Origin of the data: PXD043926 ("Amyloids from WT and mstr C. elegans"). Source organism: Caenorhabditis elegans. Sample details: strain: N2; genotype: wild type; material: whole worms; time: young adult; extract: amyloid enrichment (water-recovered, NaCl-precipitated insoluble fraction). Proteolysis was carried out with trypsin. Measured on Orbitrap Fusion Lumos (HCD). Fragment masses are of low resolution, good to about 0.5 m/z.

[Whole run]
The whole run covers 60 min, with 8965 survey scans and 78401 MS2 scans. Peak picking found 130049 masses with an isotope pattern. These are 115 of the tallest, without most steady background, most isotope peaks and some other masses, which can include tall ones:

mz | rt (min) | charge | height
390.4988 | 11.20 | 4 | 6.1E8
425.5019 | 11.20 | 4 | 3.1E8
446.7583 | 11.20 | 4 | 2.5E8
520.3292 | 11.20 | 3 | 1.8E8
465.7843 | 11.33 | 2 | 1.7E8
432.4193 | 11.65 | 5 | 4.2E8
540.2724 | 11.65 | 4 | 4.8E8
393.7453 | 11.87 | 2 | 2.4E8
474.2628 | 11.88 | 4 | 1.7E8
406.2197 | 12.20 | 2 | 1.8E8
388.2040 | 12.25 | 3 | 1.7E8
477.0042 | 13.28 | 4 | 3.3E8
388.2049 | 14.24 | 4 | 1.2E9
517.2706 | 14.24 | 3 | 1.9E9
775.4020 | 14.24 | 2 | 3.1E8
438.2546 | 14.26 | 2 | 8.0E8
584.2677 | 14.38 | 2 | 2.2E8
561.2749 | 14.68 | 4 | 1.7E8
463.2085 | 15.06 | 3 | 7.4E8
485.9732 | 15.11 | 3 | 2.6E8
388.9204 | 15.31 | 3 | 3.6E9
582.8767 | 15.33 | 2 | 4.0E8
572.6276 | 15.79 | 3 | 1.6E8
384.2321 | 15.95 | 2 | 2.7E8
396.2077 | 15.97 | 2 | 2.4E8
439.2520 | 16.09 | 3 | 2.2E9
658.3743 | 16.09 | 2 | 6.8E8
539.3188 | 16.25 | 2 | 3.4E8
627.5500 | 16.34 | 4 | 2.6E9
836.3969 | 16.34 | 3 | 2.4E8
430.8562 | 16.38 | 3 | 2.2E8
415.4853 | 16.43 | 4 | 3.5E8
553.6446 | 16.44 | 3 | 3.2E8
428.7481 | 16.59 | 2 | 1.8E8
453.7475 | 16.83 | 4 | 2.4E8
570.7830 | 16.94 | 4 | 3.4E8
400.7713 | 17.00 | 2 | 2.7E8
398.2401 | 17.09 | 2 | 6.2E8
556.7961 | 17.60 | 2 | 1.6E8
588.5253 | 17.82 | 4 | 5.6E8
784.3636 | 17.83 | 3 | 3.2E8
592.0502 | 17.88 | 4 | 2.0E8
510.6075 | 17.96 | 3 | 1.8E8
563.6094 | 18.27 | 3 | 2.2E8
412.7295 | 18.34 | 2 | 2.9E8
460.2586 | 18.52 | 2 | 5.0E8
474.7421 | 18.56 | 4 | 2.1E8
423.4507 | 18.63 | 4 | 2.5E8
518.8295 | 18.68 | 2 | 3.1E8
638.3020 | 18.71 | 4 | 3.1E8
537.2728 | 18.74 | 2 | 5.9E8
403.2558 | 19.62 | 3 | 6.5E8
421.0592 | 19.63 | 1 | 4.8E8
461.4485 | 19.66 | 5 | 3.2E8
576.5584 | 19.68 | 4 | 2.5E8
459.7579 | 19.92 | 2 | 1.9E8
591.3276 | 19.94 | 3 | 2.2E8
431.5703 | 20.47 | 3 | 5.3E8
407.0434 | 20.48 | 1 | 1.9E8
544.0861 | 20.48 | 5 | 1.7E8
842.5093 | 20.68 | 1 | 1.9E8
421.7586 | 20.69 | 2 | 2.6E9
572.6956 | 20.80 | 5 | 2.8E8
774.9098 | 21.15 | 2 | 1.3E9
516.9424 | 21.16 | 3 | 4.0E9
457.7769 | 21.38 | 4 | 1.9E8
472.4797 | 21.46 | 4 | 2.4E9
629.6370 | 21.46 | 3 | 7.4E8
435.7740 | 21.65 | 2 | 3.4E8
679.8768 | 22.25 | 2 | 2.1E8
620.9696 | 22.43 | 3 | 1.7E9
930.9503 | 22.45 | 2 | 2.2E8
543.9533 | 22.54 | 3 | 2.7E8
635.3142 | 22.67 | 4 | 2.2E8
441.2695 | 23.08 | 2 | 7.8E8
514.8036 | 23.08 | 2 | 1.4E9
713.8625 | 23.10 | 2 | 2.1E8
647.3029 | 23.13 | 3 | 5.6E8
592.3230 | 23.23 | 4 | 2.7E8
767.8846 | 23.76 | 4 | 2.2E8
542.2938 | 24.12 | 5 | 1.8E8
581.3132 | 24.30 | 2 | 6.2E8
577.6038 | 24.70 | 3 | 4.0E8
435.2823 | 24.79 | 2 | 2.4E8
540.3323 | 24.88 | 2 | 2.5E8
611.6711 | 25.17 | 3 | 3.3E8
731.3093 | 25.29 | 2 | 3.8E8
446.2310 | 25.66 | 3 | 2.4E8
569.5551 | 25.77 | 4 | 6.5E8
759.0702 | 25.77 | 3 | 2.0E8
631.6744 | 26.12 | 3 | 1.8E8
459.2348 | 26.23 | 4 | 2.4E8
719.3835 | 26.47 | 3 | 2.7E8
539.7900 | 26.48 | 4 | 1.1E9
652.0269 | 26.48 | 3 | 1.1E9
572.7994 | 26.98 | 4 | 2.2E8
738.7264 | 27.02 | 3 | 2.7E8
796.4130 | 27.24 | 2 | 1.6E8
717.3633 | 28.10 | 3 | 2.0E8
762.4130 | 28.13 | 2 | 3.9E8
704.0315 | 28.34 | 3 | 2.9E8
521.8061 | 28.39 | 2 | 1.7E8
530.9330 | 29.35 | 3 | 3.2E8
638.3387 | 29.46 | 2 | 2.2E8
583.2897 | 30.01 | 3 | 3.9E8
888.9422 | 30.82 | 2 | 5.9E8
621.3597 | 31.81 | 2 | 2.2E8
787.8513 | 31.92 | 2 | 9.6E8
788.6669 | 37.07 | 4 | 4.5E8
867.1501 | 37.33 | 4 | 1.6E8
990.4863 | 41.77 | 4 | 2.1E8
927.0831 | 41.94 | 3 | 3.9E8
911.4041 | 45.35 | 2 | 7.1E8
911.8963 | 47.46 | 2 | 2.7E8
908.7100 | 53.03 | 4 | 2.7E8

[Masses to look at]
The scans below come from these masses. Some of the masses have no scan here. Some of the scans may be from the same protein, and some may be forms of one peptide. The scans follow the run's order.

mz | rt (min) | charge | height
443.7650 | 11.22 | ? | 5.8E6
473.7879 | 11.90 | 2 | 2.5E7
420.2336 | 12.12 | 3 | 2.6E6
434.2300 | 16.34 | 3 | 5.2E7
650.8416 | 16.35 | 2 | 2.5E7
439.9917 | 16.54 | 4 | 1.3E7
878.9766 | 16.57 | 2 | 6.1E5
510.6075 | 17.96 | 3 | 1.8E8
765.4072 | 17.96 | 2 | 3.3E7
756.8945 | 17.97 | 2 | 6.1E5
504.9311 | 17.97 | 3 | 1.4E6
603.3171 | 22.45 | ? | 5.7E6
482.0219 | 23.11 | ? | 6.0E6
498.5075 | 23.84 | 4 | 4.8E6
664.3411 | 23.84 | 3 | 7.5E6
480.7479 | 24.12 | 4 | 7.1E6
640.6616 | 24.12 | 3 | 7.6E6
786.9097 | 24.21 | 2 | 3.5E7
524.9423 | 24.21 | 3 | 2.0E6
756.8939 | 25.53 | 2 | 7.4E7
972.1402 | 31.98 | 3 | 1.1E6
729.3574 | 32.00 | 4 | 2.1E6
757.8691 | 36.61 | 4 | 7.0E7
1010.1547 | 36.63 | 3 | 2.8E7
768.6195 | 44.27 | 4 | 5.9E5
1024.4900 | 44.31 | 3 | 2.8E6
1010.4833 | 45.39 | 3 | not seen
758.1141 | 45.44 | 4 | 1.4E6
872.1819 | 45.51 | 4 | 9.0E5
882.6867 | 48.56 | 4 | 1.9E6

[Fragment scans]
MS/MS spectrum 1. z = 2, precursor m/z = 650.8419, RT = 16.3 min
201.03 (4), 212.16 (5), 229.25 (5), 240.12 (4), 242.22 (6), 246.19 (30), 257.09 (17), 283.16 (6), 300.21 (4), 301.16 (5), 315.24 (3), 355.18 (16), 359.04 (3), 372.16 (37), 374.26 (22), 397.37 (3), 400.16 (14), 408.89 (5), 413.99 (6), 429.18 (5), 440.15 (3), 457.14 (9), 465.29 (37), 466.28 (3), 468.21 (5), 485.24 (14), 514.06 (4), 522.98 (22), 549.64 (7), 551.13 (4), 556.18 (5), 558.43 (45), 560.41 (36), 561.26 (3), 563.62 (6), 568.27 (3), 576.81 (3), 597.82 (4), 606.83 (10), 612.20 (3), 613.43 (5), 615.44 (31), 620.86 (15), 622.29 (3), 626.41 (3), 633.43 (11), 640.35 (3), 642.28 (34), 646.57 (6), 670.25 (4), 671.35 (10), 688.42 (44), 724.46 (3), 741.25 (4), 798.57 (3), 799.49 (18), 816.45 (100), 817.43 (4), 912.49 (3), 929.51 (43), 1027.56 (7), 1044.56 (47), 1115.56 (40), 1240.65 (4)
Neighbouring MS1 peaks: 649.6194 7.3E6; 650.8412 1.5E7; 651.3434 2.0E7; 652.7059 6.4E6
Peak identities:
246.19	y2
374.26	y3
560.41	y4
688.42	y5
816.45	y6
408.89	y6++
929.51	y7
465.29	y7++
1044.56	y8
522.98	y8++
1115.56	y9
558.43	y9++
615.44	y10++
257.09	b3
372.16	b4
485.24	b5
613.43	b6
741.25	b7
671.35	y5-NH3
799.49	y6-NH3
912.49	y7-NH3
240.12	b3-NH3
355.18	b4-NH3
468.21	b5-NH3
724.46	b7-NH3
642.28	precursor-H2O++
561.26	y4 isotope
817.43	y6 isotope
Possible peptides:
  ANADIQQWKAR: 0.99

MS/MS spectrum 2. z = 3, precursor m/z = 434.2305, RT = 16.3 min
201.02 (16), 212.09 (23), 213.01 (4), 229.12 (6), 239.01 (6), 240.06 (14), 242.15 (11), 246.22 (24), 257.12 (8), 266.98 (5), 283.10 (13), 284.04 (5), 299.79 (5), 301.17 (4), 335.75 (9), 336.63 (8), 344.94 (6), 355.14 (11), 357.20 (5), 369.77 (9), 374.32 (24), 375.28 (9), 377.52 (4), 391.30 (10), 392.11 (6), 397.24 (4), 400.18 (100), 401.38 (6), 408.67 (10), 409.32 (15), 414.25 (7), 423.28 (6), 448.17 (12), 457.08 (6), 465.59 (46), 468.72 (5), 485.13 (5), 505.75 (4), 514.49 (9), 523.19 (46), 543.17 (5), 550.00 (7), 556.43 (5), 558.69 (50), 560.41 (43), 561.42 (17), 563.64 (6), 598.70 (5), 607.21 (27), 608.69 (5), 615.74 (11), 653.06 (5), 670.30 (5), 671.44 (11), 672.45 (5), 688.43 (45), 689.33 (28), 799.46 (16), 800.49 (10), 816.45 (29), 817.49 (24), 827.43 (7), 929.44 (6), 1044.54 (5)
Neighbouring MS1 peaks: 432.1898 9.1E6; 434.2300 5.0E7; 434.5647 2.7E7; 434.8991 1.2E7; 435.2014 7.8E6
The same neutral mass as scan 1, in a different charge state and at about the same time. Recurring here: scan 1's y6, y6++, y7, y7++, y8, y8++, y9++ and y10++.
Peak identities:
246.22	y2
374.32	y3
560.41	y4
688.43	y5
344.94	y5++
816.45	y6
408.67	y6++
929.44	y7
465.59	y7++
1044.54	y8
523.19	y8++
558.69	y9++
615.74	y10++
257.12	b3
671.44	y5-NH3
799.46	y6-NH3
240.06	b3-NH3
355.14	b4-NH3
561.42	y4 isotope
672.45	y5-NH3 isotope
800.49	y6-NH3 isotope
Possible peptides:
  ANADIQQWKAR: 0.99

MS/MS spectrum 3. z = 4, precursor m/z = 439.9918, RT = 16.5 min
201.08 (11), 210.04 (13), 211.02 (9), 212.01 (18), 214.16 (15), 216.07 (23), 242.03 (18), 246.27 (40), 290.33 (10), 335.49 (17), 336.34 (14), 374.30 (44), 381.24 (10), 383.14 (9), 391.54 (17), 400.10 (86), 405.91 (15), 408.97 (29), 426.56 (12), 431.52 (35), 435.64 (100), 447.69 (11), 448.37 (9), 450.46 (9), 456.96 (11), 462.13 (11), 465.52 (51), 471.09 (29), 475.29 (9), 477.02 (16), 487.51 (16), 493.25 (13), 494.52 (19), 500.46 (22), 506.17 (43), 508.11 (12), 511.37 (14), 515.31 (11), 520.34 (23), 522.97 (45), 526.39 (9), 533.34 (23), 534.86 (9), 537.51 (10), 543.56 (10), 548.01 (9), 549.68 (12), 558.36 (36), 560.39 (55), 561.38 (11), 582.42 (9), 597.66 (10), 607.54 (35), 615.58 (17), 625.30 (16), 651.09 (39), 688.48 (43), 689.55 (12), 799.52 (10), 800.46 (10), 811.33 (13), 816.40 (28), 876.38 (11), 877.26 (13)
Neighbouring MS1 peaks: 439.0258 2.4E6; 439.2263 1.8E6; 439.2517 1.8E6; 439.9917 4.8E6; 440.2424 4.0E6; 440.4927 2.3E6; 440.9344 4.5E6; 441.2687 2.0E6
Compared with scan 2, the neutral mass is about 456.27 Da heavier. Recurring here: that scan's y4, y5, y6, y6++, y7++, y8++, y9++ and y10++.
Peak identities:
246.27	y2
374.30	y3
560.39	y4
688.48	y5
816.40	y6
408.97	y6++
465.52	y7++
522.97	y8++
558.36	y9++
615.58	y10++
651.09	y11++
506.17	y13+++
799.52	y6-NH3
511.37	b5-NH3
214.16	a2
435.64	precursor-H2O++++
561.38	y4 isotope
689.55	y5 isotope
Possible peptides:
  QLSKANADIQQWKAR: 0.99

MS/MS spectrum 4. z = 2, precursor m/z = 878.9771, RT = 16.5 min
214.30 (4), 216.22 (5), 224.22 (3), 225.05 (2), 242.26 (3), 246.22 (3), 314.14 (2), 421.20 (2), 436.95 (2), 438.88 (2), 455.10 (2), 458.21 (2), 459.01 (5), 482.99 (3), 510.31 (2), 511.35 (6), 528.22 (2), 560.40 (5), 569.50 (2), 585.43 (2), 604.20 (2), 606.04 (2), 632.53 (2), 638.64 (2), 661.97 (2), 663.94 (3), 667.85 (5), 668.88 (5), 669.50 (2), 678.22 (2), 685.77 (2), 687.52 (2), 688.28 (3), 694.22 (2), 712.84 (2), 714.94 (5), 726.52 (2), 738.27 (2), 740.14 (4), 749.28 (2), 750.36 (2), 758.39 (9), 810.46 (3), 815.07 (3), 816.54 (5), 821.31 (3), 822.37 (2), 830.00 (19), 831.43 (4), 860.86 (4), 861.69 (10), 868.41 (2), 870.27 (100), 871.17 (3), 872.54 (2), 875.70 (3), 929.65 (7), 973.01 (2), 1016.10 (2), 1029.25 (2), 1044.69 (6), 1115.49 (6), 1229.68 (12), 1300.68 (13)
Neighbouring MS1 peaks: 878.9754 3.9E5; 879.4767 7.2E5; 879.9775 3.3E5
The same neutral mass as scan 3, at another charge and at about the same time. Recurring here: that scan's y2, y4 and y6.
Peak identities:
246.22	y2
560.40	y4
816.54	y6
929.65	y7
1044.69	y8
1229.68	y10
1300.68	y11
714.94	y12++
758.39	y13++
815.07	y14++
242.26	b2
528.22	b5
224.22	b2-H2O
510.31	b5-H2O
511.35	b5-NH3
810.46	b8-H2O
214.30	a2
870.27	precursor-H2O++
Possible peptides:
  QLSKANADIQQWKAR: 0.99

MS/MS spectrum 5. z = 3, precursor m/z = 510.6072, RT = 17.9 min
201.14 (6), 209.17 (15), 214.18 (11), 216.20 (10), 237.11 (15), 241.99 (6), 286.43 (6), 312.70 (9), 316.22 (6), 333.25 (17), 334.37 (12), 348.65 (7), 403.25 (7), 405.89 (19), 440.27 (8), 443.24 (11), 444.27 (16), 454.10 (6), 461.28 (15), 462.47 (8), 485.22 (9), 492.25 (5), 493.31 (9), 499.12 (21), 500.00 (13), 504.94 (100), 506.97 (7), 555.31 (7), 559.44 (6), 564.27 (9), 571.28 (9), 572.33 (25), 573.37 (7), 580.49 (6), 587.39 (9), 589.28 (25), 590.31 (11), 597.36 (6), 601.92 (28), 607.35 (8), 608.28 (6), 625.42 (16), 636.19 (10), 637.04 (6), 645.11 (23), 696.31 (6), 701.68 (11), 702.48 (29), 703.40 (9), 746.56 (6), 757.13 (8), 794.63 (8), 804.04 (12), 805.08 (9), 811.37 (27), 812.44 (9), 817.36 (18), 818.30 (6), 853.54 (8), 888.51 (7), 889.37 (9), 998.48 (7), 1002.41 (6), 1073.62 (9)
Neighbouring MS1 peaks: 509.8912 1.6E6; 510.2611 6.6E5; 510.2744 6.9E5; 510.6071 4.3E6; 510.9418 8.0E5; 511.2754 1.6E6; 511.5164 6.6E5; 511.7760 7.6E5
Compared with scan 3, the neutral mass is about 227.14 Da lighter. Moved by the same mass: scan 3's y4 to 333.25 (y2 here), y5 to 461.28 (y3 here), y6 to 589.28 (y4 here).
Peak identities:
333.25	y2
461.28	y3
589.28	y4
702.48	y5
817.36	y6
888.51	y7
1002.41	y8
1073.62	y9
645.11	y11++
701.68	y12++
241.99	b2
316.22	y2-NH3
443.24	y3-H2O
444.27	y3-NH3
571.28	y4-H2O
572.33	y4-NH3
440.27	b4-NH3
312.70	b6-H2O++
405.89	b8-H2O++
214.18	a2
504.94	precursor-H2O+++
573.37	y4-NH3 isotope
590.31	y4 isotope
703.40	y5 isotope
818.30	y6 isotope
Possible peptides:
  QLSKANADIQQWK: 0.99

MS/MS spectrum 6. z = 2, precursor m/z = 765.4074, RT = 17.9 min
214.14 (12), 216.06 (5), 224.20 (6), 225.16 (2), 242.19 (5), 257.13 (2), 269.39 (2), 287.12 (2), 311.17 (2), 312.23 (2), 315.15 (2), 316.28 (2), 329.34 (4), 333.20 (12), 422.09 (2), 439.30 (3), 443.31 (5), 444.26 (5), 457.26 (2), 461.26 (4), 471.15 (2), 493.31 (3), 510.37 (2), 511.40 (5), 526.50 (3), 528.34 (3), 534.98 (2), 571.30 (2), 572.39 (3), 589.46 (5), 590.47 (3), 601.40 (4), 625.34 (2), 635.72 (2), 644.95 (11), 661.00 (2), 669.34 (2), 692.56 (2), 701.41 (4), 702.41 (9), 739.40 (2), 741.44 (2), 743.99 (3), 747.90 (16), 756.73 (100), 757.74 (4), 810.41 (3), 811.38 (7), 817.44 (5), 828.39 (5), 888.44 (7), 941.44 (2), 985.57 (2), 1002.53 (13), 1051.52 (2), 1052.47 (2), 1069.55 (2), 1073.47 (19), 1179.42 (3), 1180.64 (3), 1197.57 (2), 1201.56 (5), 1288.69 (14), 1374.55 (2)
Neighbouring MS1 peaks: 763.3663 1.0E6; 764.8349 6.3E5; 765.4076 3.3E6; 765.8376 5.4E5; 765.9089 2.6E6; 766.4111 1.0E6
Same neutral mass as scan 5, in a different charge state and at about the same time. Recurring here: scan 5's y4, y5, y6, y7, y8, y9, y11++ and y12++.
Peak identities:
333.20	y2
461.26	y3
589.46	y4
702.41	y5
817.44	y6
888.44	y7
1002.53	y8
1073.47	y9
1201.56	y10
601.40	y10++
1288.69	y11
644.95	y11++
701.41	y12++
242.19	b2
329.34	b3
457.26	b4
528.34	b5
828.39	b8
941.44	b9
1069.55	b10
1197.57	b11
315.15	y2-H2O
443.31	y3-H2O
571.30	y4-H2O
572.39	y4-NH3
224.20	b2-H2O
311.17	b3-H2O
439.30	b4-H2O
510.37	b5-H2O
511.40	b5-NH3
625.34	b6-NH3
810.41	b8-H2O
811.38	b8-NH3
1051.52	b10-H2O
1052.47	b10-NH3
1180.64	b11-NH3
214.14	a2
756.73	precursor-H2O++
Possible peptides:
  QLSKANADIQQWK: 0.99

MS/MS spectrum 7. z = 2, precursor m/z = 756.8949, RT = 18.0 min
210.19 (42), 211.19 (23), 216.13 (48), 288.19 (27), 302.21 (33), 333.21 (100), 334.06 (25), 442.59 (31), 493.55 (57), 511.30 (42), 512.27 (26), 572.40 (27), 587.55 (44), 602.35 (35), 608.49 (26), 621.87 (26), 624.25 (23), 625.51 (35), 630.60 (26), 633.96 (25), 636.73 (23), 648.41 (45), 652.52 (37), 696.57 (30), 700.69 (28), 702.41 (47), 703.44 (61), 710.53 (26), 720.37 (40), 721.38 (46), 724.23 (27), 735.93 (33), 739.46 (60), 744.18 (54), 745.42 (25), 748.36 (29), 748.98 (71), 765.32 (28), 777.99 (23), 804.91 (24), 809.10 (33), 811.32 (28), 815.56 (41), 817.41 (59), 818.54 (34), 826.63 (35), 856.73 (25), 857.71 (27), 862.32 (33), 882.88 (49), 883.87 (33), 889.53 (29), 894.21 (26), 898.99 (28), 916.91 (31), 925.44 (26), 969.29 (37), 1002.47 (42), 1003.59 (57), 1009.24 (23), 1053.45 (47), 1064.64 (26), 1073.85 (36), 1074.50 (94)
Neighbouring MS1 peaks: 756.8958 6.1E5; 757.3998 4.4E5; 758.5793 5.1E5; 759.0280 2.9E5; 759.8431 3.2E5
Compared with scan 5, this peptide measures about 17.02 Da lighter. Recurring here: that scan's y2, y5, y6 and y8.
Peak identities:
333.21	y2
702.41	y5
817.41	y6
1002.47	y8
511.30	b5
811.32	b8
572.40	y4-NH3
818.54	y6 isotope
Possible peptides:
  (pyro)-QLSKANADIQQWK: 0.98

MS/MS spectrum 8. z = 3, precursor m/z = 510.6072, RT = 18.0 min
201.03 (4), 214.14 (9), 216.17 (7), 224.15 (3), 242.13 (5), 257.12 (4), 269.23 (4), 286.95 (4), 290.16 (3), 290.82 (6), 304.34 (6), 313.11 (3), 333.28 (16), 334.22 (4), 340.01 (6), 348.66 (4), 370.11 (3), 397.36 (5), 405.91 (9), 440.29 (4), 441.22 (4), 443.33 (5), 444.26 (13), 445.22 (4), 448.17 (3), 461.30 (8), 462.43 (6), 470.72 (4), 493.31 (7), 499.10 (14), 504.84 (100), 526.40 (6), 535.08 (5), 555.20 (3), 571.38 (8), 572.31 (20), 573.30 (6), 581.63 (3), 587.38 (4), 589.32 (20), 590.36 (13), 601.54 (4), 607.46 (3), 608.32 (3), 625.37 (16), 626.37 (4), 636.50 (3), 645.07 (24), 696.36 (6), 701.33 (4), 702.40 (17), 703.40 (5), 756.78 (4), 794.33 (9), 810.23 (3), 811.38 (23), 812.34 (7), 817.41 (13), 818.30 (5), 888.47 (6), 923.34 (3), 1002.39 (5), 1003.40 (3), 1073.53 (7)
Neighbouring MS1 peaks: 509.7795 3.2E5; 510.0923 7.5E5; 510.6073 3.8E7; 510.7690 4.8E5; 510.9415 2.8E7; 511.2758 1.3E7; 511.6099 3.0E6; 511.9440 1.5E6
The same precursor as scan 5 and at about the same time. The peaks in common include that scan's y2, y3, y4, y5, y6, y7, y9 and y11++.
Peak identities:
333.28	y2
461.30	y3
589.32	y4
702.40	y5
817.41	y6
888.47	y7
1073.53	y9
645.07	y11++
242.13	b2
444.26	y3-NH3
571.38	y4-H2O
572.31	y4-NH3
224.15	b2-H2O
440.29	b4-NH3
625.37	b6-NH3
811.38	b8-NH3
405.91	b8-H2O++
214.14	a2
504.84	precursor-H2O+++
445.22	y3-NH3 isotope
573.30	y4-NH3 isotope
626.37	b6-NH3 isotope
703.40	y5 isotope
812.34	b8-NH3 isotope
818.30	y6 isotope
Possible peptides:
  QLSKANADIQQWK: 0.99

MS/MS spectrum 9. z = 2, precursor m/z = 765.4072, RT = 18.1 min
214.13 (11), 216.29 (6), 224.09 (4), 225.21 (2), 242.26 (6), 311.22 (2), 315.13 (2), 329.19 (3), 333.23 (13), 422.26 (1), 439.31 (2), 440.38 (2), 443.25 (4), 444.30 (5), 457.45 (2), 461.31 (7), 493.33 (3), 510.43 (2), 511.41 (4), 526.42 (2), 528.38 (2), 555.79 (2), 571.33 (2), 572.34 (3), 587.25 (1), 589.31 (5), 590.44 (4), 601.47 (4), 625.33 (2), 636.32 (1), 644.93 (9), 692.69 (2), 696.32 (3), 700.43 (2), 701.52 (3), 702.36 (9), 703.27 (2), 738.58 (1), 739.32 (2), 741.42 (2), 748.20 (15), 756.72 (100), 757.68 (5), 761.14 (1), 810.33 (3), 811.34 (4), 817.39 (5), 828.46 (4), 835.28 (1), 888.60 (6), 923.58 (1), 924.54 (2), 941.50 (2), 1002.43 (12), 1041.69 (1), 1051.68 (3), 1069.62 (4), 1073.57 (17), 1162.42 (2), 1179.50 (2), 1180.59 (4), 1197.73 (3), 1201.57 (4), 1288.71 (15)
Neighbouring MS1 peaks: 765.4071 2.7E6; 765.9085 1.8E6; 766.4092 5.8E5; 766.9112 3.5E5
The same neutral mass as scan 5, in a different charge state and at about the same time. The peaks in common include scan 5's y4, y5, y6, y7, y8, y9, y11++ and y12++.
Peak identities:
333.23	y2
461.31	y3
589.31	y4
702.36	y5
817.39	y6
888.60	y7
1002.43	y8
1073.57	y9
1201.57	y10
601.47	y10++
1288.71	y11
644.93	y11++
701.52	y12++
242.26	b2
329.19	b3
528.38	b5
828.46	b8
941.50	b9
1069.62	b10
1197.73	b11
443.25	y3-H2O
444.30	y3-NH3
572.34	y4-NH3
224.09	b2-H2O
311.22	b3-H2O
439.31	b4-H2O
511.41	b5-NH3
625.33	b6-NH3
696.32	b7-NH3
811.34	b8-NH3
1051.68	b10-H2O
1180.59	b11-NH3
214.13	a2
756.72	precursor-H2O++
703.27	y5 isotope
Possible peptides:
  QLSKANADIQQWK: 0.99

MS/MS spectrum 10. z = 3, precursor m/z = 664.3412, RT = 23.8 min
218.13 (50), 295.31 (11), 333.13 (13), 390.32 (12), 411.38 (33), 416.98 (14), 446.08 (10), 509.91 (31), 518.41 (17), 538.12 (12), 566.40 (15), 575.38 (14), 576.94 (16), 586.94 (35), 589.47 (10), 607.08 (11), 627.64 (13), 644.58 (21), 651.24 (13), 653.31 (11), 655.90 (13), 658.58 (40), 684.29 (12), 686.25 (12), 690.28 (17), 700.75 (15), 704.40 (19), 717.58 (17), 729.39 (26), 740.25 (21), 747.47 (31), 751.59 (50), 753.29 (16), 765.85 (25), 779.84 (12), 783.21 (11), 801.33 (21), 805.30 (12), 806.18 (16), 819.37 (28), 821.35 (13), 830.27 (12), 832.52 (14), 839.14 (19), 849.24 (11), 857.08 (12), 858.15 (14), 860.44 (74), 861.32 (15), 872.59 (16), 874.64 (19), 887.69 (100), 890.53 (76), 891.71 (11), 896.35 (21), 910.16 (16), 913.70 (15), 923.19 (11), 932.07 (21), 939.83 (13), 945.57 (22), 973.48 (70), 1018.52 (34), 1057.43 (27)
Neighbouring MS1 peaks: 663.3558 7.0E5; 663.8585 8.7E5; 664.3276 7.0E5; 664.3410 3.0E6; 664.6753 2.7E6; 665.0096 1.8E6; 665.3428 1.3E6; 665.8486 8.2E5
Peak identities:
218.13	y2
333.13	y3
575.38	y5
704.40	y6
819.37	y7
890.53	y8
1018.52	y9
509.91	y9++
566.40	y10++
690.28	b6
747.47	b7
860.44	b8
973.48	b9
586.94	b11++
644.58	b12++
830.27	b15++
887.69	b16++
923.19	b17++
801.33	y7-H2O
658.58	precursor-H2O+++
861.32	b8 isotope
891.71	y8 isotope
Possible peptides:
  ARFEGEGLLKADELEDAK: 0.99

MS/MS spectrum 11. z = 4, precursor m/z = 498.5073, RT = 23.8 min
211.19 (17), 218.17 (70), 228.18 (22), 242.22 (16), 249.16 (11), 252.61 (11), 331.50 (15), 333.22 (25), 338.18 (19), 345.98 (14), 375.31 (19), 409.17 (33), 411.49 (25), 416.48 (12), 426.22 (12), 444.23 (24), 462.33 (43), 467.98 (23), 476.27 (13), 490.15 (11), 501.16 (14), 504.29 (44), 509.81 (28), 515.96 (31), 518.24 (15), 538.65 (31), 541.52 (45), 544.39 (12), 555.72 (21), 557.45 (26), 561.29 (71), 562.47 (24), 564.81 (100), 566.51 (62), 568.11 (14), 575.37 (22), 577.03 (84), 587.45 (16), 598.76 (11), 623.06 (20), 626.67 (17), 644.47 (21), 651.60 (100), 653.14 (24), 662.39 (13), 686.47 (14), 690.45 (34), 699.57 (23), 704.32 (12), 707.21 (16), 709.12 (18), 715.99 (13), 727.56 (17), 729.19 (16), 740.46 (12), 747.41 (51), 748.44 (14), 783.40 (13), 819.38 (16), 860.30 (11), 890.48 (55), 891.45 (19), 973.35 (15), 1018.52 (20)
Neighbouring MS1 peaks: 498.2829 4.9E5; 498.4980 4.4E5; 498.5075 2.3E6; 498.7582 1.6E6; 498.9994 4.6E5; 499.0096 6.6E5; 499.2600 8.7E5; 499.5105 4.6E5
Same neutral mass as scan 10, at another charge and at about the same time. Shared peaks include that scan's y3, y5, y6, y7, y8, y9, y9++ and y10++.
Peak identities:
218.17	y2
333.22	y3
462.33	y4
575.37	y5
704.32	y6
819.38	y7
890.48	y8
1018.52	y9
509.81	y9++
566.51	y10++
623.06	y11++
651.60	y12++
715.99	y13++
228.18	b2
375.31	b3
504.29	b4
561.29	b5
690.45	b6
345.98	b6++
747.41	b7
644.47	b12++
709.12	b13++
444.23	y4-H2O
211.19	b2-NH3
476.27	a4
662.39	a6
562.47	b5 isotope
748.44	b7 isotope
891.45	y8 isotope
Possible peptides:
  ARFEGEGLLKADELEDAK: 0.99

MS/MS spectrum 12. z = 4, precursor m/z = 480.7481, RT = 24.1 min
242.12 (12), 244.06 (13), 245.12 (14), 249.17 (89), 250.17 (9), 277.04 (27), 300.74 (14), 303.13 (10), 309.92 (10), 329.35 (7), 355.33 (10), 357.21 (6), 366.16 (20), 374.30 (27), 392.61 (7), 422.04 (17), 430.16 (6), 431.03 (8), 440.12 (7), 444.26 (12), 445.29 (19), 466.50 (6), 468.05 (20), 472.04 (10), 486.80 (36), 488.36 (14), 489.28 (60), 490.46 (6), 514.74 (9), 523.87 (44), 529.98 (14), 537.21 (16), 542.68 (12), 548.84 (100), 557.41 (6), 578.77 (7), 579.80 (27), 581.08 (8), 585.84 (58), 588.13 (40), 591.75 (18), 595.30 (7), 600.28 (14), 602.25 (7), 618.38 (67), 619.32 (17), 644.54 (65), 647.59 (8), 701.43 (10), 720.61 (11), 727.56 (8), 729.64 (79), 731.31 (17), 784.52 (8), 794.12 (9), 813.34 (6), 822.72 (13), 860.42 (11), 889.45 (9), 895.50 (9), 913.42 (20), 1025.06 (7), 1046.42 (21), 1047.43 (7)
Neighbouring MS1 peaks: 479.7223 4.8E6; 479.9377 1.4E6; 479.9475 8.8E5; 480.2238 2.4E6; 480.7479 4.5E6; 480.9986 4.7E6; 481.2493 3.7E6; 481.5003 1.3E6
Peak identities:
303.13	y2
374.30	y3
489.28	y4
245.12	y4++
618.38	y5
309.92	y5++
731.31	y6
366.16	y6++
860.42	y7
488.36	y8++
1046.42	y9
523.87	y9++
588.13	y10++
644.54	y11++
430.16	y11+++
729.64	y13++
486.80	y13+++
794.12	y14++
822.72	y15++
548.84	y15+++
591.75	y16+++
277.04	b2
595.30	b11++
357.21	y3-NH3
600.28	y5-H2O
578.77	y10-H2O++
813.34	y15-H2O++
249.17	a2
490.46	y4 isotope
619.32	y5 isotope
1047.43	y9 isotope
Possible peptides:
  FEGEGLLKADELEDAKR: 0.99

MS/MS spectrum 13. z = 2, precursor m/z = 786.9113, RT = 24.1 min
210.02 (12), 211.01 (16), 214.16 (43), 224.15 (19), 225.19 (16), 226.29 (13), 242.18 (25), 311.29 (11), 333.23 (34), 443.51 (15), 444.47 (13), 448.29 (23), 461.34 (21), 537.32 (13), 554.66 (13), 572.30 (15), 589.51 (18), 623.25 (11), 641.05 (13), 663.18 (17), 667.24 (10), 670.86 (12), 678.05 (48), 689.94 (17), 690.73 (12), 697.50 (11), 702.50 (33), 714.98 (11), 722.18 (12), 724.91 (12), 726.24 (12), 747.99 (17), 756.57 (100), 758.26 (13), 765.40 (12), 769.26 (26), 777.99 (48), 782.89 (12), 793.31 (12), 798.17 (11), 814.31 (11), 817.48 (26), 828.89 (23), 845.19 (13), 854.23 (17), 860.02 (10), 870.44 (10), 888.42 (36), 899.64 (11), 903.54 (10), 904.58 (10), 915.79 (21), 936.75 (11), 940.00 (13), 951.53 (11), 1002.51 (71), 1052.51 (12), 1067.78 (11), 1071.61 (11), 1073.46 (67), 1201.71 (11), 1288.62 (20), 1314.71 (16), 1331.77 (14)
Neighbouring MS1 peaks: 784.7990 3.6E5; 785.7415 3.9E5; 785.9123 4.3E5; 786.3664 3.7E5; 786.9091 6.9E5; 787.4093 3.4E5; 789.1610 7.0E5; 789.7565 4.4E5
Relative to scan 6, the neutral mass is about 43.01 Da heavier. Shared peaks include scan 6's y2, y3, y4, y5, y6, y7, y8 and y9. Moved by the same mass: that scan's y11 to 1331.77.
Peak identities:
333.23	y2
461.34	y3
589.51	y4
702.50	y5
817.48	y6
888.42	y7
1002.51	y8
1073.46	y9
537.32	y9++
1331.77	y11
242.18	b2
756.57	b7
572.30	y4-NH3
870.44	y7-H2O
1314.71	y11-NH3
224.15	b2-H2O
311.29	b3-H2O
214.16	a2
777.99	precursor-H2O++
Possible peptides:
  QLSK(carb)ANADIQQWK: 0.90

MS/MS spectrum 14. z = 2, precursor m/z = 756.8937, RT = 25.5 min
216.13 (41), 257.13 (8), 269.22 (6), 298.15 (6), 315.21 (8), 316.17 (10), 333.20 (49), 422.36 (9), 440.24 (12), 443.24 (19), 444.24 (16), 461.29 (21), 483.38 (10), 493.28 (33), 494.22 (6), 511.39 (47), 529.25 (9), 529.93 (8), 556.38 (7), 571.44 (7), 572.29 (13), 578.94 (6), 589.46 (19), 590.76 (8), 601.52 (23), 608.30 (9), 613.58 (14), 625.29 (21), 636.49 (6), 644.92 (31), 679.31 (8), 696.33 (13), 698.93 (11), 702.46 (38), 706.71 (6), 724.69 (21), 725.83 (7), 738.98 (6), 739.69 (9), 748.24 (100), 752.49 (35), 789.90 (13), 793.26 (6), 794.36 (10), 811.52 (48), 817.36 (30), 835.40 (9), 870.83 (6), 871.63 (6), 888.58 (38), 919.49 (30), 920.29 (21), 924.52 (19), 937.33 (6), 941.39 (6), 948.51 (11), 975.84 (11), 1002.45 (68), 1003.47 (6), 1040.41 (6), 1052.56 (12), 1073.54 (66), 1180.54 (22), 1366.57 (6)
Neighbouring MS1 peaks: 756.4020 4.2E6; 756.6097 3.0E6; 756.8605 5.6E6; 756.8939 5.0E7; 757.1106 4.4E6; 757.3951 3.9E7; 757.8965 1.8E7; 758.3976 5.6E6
The same precursor as scan 7, but 8 min later. Shared peaks include scan 7's b5, b8, y2, y5, y6 and y8.
Peak identities:
333.20	y2
461.29	y3
589.46	y4
702.46	y5
817.36	y6
888.58	y7
1002.45	y8
1073.54	y9
601.52	y10++
644.92	y11++
440.24	b4
511.39	b5
625.29	b6
696.33	b7
811.52	b8
924.52	b9
1052.56	b10
1180.54	b11
1366.57	b12
315.21	y2-H2O
316.17	y2-NH3
443.24	y3-H2O
571.44	y4-H2O
572.29	y4-NH3
422.36	b4-H2O
493.28	b5-H2O
608.30	b6-NH3
679.31	b7-NH3
793.26	b8-H2O
794.36	b8-NH3
483.38	a5
748.24	precursor-H2O++
1003.47	y8 isotope
Possible peptides:
  (pyro)-QLSKANADIQQWK: 0.99

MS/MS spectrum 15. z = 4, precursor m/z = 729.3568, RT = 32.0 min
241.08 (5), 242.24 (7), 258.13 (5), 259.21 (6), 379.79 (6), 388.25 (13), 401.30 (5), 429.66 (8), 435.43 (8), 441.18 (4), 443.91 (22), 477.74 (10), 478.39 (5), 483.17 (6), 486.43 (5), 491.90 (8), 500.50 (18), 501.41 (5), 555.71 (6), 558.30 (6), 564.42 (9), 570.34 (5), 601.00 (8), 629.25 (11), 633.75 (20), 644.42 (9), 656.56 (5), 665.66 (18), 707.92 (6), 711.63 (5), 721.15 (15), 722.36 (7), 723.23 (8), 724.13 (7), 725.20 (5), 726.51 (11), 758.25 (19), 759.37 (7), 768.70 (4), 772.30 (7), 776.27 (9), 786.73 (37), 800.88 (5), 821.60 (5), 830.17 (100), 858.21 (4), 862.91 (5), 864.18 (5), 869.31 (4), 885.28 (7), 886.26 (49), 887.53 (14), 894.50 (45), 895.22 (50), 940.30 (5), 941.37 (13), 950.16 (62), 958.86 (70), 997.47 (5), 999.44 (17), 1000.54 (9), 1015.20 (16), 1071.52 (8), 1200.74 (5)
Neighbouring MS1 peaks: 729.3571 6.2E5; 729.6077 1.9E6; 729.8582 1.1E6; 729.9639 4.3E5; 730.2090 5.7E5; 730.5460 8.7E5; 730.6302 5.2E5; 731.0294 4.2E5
Peak identities:
644.42	y5
1071.52	y9
1200.74	y10
601.00	y10++
665.66	y11++
830.17	y14++
894.50	y15++
958.86	y16++
1015.20	y17++
558.30	b4
629.25	b5
758.25	b6
379.79	b6++
886.26	b7
443.91	b7++
999.44	b8
500.50	b8++
564.42	b9++
941.37	y8-NH3
786.73	y13++ or y20+++
759.37	b6 isotope
1000.54	b8 isotope
Possible peptides:
  YQHEAEQLQESLEEEIEGKNEILR: 0.99

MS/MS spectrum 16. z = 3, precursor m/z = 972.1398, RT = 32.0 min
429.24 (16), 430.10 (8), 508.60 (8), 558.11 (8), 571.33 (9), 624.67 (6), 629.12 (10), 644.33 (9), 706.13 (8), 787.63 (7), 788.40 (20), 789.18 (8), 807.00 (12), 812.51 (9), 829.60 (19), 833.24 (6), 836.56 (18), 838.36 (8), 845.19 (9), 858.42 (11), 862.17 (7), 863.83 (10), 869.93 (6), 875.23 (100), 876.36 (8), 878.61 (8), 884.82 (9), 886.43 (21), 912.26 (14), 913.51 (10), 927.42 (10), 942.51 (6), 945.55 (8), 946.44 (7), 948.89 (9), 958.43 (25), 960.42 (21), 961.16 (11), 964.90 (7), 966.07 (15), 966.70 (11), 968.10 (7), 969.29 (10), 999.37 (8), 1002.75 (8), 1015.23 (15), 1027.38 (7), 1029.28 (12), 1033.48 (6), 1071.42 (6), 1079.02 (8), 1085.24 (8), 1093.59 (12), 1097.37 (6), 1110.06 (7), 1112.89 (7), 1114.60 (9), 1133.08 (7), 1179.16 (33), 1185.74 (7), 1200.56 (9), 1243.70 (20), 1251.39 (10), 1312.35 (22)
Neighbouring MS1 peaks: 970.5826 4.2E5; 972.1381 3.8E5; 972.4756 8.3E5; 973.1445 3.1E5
Same neutral mass as scan 15, in a different charge state and at about the same time. Shared peaks include that scan's b4, b7, b8, y5, y10 and y17++.
Peak identities:
644.33	y5
829.60	y7
1200.56	y10
1015.23	y17++
1079.02	y18++
1179.16	y20++
1243.70	y21++
1312.35	y22++
875.23	y22+++
429.24	b3
558.11	b4
886.43	b7
999.37	b8
812.51	y7-NH3
913.51	b15-H2O++
629.12	b10++ or b5
958.43	y8 or y16++
Possible peptides:
  YQHEAEQLQESLEEEIEGKNEILR: 0.99

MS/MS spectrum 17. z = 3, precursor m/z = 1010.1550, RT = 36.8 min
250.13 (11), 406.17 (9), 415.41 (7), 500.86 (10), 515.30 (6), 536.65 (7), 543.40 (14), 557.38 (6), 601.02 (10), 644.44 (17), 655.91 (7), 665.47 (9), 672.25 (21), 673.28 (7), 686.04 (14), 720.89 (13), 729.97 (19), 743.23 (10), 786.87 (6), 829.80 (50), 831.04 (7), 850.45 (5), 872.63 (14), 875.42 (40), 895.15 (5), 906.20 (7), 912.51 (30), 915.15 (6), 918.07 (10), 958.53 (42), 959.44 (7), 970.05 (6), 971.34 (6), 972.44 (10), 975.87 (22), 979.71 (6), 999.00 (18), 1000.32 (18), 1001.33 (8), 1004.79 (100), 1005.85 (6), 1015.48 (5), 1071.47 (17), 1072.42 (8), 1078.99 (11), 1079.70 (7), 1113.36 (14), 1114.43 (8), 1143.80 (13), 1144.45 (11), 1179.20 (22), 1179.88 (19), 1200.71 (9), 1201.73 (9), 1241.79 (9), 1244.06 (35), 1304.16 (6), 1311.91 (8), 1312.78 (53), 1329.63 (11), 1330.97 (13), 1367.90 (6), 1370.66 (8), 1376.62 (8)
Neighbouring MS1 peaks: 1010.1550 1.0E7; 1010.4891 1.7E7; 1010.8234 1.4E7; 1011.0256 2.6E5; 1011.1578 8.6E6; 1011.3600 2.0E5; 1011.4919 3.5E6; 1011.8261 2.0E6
Against scan 15, the neutral mass is about 114.05 Da heavier. Recurring here: that scan's y5, y9, y10, y10++, y11++ and y17++. Moved by the same mass, divided by the ion's charge: that scan's b4 to 672.25 (b5 here), b5 to 743.23 (b6 here), b7 to 1000.32 (b8 here), b7++ to 500.86 (b8++ here), b8 to 1113.36 (b9 here).
Peak identities:
644.44	y5
415.41	y7++
958.53	y8
1071.47	y9
536.65	y9++
1200.71	y10
601.02	y10++
1329.63	y11
665.47	y11++
1015.48	y17++
1078.99	y18++
1143.80	y19++
1179.20	y20++
1244.06	y21++
875.42	y22+++
1376.62	y23++
918.07	y23+++
406.17	b3
543.40	b4
672.25	b5
743.23	b6
1000.32	b8
500.86	b8++
1113.36	b9
557.38	b9++
1370.66	b11
686.04	b11++
850.45	b14++
915.15	b15++
979.71	b16++
250.13	a2
515.30	a4
829.80	y14++ or y21+++
972.44	y24+++ or a8
673.28	b5 isotope
959.44	y8 isotope
1001.33	b8 isotope
1072.42	y9 isotope
1114.43	b9 isotope
1201.73	y10 isotope
Possible peptides:
  NYQHEAEQLQESLEEEIEGKNEILR: 0.99

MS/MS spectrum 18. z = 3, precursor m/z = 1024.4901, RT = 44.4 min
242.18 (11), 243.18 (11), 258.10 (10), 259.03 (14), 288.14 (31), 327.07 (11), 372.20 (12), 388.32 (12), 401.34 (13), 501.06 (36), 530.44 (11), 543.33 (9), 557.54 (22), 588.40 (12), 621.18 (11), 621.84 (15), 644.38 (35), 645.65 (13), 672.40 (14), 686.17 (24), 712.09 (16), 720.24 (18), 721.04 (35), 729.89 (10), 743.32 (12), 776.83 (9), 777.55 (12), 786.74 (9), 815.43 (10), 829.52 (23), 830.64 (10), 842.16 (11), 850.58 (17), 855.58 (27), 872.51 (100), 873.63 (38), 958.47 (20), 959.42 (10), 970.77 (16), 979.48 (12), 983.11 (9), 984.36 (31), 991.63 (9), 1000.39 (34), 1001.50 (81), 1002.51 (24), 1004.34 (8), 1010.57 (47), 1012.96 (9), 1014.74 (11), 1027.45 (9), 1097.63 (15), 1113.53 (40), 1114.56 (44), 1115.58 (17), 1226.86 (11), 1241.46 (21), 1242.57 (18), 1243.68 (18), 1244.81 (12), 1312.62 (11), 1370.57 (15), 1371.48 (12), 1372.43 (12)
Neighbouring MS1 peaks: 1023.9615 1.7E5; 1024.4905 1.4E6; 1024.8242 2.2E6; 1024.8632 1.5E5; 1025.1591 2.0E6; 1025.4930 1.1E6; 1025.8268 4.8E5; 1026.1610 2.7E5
Compared with scan 17, this peptide measures about 43.01 Da heavier. Recurring here: that scan's b5, b6, b8, b9, b11, b14++, b16++ and y5. Shifted by that mass: scan 17's y8 to 1001.50, y9 to 1114.56, y10 to 1243.68.
Peak identities:
288.14	y2
401.34	y3
530.44	y4
644.38	y5
815.43	y6
872.51	y7
1001.50	y8
1114.56	y9
1243.68	y10
543.33	b4
672.40	b5
743.32	b6
372.20	b6++
1000.39	b8
1113.53	b9
1241.46	b10
621.18	b10++
1370.57	b11
850.58	b14++
979.48	b16++
1097.63	y9-NH3
776.83	b13-H2O++
873.63	y7 isotope
1002.51	y8 isotope
1115.58	y9 isotope
1242.57	b10 isotope
1244.81	y10 isotope
1371.48	b11 isotope
Possible peptides:
  NYQHEAEQLQESLEEEIEGK(carb)NEILR: 0.90

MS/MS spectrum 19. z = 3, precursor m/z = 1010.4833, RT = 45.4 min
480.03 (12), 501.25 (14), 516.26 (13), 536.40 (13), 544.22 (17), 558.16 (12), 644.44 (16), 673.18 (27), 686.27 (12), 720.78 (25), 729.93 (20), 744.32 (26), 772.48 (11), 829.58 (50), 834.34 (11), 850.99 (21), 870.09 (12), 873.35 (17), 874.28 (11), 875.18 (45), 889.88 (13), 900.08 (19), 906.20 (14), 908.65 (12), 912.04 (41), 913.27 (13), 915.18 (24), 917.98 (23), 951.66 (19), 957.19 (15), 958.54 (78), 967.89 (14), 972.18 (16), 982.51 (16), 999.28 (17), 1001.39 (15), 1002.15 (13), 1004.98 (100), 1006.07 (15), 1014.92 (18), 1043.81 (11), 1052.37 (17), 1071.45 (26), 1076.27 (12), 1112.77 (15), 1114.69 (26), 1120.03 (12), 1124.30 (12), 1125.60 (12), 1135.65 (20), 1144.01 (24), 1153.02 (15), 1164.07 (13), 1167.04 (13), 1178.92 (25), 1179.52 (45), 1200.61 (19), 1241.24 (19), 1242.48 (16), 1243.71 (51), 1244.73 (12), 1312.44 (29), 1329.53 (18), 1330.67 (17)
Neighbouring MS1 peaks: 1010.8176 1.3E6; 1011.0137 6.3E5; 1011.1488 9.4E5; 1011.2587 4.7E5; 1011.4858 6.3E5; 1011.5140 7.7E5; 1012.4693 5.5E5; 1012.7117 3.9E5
Compared with scan 17, the neutral mass is about 0.98 Da heavier. The peaks in common include scan 17's y5, y8, y9, y10, y11, y20++, y21++ and y22+++.
Peak identities:
644.44	y5
772.48	y6
829.58	y7
958.54	y8
1071.45	y9
1200.61	y10
1329.53	y11
1179.52	y20++
1243.71	y21++
1312.44	y22++
875.18	y22+++
544.22	b4
673.18	b5
744.32	b6
873.35	b7
1001.39	b8
501.25	b8++
1114.69	b9
686.27	b11++
850.99	b14++
729.93	b12++ or y12++
874.28	b7 isotope
1330.67	y11 isotope
Possible peptides:
  N(deam)YQHEAEQLQESLEEEIEGKNEILR: 0.80
  NYQ(deam)HEAEQLQESLEEEIEGKNEILR: 0.15

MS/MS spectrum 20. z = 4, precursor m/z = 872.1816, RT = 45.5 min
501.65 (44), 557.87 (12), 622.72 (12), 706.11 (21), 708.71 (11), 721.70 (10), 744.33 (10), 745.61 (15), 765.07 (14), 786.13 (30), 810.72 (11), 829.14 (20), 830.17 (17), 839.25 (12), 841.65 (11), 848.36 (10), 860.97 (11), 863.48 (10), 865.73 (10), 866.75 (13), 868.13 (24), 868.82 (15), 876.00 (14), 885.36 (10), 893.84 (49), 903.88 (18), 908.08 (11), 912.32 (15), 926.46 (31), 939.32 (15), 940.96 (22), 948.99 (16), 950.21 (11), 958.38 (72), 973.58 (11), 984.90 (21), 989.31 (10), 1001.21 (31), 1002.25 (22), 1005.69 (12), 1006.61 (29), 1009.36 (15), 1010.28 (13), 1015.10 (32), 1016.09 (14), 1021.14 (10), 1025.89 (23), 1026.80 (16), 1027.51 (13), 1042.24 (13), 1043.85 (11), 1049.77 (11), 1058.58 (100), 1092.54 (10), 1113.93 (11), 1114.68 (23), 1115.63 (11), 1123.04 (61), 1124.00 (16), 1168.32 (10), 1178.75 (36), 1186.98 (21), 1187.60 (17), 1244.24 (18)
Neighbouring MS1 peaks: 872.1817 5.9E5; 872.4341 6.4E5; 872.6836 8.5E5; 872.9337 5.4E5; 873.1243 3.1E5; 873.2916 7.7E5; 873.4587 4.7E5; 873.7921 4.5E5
Peak identities:
744.33	y6
893.84	y15++
958.38	y16++
1015.10	y17++
1058.58	y18++
1123.04	y19++
Possible peptides:
  NYQHEAEQLQESLEEEIEGKN(deam)EILRQLSK: 0.50
  NYQHEAEQLQESLEEEIEGKNEILRQ(deam)LSK: 0.15

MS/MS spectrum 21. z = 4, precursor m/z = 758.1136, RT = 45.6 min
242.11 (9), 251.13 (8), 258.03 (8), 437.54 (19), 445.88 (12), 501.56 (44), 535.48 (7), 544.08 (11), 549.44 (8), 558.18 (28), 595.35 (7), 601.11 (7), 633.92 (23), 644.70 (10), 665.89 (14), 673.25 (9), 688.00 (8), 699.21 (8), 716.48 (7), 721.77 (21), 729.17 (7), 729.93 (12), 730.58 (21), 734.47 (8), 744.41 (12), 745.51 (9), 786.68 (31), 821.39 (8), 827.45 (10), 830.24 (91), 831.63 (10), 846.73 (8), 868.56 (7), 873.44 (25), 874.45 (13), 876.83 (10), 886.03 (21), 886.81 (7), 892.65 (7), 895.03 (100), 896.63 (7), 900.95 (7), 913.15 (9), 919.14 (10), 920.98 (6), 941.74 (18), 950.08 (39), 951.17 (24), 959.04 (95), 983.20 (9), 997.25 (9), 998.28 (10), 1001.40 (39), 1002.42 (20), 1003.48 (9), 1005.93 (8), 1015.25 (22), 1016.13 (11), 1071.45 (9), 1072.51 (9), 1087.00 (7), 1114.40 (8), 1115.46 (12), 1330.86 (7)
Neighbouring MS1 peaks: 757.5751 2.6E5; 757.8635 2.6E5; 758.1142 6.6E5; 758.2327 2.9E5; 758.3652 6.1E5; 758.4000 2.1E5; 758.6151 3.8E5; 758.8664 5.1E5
Compared with scan 17, the neutral mass is about 0.98 Da heavier. Shared peaks include that scan's y9, y10++ and y17++.
Peak identities:
1071.45	y9
601.11	y10++
830.24	y14++
1015.25	y17++
673.25	b5
744.41	b6
873.44	b7
437.54	b7++
1001.40	b8
501.56	b8++
1114.40	b9
558.18	b9++
251.13	a2
729.93	b12++ or y12++
786.68	y13++ or b13++
874.45	b7 isotope
1002.42	b8 isotope
Possible peptides:
  N(deam)YQHEAEQLQESLEEEIEGKNEILR: 0.75
  NYQ(deam)HEAEQLQESLEEEIEGKNEILR: 0.20

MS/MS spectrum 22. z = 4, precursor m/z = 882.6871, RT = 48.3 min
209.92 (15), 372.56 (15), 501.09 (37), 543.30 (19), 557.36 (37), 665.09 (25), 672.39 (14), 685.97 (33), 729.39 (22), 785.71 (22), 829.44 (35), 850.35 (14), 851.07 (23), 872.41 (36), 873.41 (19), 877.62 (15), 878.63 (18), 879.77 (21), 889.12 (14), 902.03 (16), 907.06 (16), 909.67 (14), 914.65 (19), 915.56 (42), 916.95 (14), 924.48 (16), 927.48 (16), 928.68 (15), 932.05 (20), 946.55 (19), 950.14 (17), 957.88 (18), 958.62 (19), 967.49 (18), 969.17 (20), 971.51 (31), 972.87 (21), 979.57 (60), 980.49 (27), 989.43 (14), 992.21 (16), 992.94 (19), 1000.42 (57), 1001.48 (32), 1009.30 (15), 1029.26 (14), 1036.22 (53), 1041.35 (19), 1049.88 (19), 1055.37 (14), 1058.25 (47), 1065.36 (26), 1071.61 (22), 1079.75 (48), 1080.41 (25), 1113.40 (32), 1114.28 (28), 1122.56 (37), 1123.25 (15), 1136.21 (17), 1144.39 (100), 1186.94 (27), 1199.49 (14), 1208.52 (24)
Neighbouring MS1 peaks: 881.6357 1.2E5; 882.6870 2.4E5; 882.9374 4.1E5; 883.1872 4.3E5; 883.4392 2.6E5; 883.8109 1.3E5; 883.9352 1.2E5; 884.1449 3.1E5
Peak identities:
665.09	y11++
1079.75	y18++
1144.39	y19++
1208.52	y20++
543.30	b4
672.39	b5
872.41	b7
1000.42	b8
501.09	b8++
1113.40	b9
557.36	b9++
685.97	b11++
729.39	b12++ or y12++
850.35	b14++ or y14++
979.57	y16++ or b16++
1036.22	y17++ or b17++
873.41	b7 isotope
1001.48	b8 isotope
1114.28	b9 isotope
Possible peptides:
  NYQHEAEQLQESLEEEIEGKNEILRQLSK(carb): 0.45
  NYQHEAEQLQESLEEEIEGK(carb)NEILRQLSK: 0.40

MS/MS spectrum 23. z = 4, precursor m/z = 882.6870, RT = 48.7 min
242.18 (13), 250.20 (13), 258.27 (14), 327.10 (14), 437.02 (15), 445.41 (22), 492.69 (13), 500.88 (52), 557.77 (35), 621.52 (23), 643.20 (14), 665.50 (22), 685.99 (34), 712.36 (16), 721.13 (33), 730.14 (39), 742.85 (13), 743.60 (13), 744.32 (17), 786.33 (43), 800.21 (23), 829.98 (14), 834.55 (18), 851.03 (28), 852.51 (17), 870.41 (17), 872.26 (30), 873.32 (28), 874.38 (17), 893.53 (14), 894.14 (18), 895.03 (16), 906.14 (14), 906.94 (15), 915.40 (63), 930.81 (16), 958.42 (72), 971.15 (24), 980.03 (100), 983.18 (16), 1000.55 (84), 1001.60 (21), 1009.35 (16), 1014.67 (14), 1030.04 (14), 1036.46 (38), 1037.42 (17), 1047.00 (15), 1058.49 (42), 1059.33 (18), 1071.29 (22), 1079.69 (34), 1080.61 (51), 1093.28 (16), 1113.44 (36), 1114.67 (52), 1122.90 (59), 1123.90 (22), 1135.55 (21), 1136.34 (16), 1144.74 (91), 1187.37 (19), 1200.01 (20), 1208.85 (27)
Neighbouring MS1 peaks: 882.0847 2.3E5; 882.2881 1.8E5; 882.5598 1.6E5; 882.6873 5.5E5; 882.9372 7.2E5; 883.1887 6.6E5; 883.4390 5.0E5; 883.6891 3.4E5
Peak identities: none made
Possible peptides: none found

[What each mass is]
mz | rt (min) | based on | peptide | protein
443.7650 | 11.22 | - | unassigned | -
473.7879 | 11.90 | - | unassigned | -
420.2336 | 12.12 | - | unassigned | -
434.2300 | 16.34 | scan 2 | ANADIQQWKAR | unc-54
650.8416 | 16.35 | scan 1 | ANADIQQWKAR | unc-54
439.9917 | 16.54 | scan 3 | QLSKANADIQQWKAR | unc-54
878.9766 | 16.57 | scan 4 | QLSKANADIQQWKAR | unc-54
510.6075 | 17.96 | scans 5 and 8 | QLSKANADIQQWK | unc-54
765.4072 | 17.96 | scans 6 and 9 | QLSKANADIQQWK | unc-54
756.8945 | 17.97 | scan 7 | (pyro)-QLSKANADIQQWK | unc-54
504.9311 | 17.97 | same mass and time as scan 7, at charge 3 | (pyro)-QLSKANADIQQWK | unc-54
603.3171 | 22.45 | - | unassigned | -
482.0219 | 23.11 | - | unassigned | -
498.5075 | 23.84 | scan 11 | ARFEGEGLLKADELEDAK | unc-54
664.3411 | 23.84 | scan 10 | ARFEGEGLLKADELEDAK | unc-54
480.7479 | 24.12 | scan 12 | FEGEGLLKADELEDAKR | unc-54
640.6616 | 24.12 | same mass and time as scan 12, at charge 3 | FEGEGLLKADELEDAKR | unc-54
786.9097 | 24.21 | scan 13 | QLSK(carb)ANADIQQWK | unc-54
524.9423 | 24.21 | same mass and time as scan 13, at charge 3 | QLSK(carb)ANADIQQWK | unc-54
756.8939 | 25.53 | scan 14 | (pyro)-QLSKANADIQQWK | unc-54
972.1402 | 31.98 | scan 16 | YQHEAEQLQESLEEEIEGKNEILR | unc-54
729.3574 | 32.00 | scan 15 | YQHEAEQLQESLEEEIEGKNEILR | unc-54
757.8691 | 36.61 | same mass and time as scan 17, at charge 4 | NYQHEAEQLQESLEEEIEGKNEILR | unc-54
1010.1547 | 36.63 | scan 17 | NYQHEAEQLQESLEEEIEGKNEILR | unc-54
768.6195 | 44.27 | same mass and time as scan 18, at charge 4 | NYQHEAEQLQESLEEEIEGK(carb)NEILR | unc-54
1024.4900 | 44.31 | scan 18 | NYQHEAEQLQESLEEEIEGK(carb)NEILR | unc-54
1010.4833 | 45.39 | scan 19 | N(deam)YQHEAEQLQESLEEEIEGKNEILR (site uncertain) | unc-54
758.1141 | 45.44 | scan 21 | N(deam)YQHEAEQLQESLEEEIEGKNEILR (site uncertain) | unc-54
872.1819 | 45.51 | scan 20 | NYQHEAEQLQESLEEEIEGKN(deam)EILRQLSK (only a guess) | unc-54, if the peptide is right
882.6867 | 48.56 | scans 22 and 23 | NYQHEAEQLQESLEEEIEGKNEILRQLSK(carb) (site uncertain) | unc-54

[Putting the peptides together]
- Scans 1, 2, 3, 4, 5, 6, 7, 8, 9, 10, 11, 12, 13, 14, 15, 16, 17, 18, 19, 21 and 22: 8 peptides of Myosin-4 (unc-54, P02566). These scans cover residues 1344-1400 of its 1963 residues. Scan 20 may belong here too.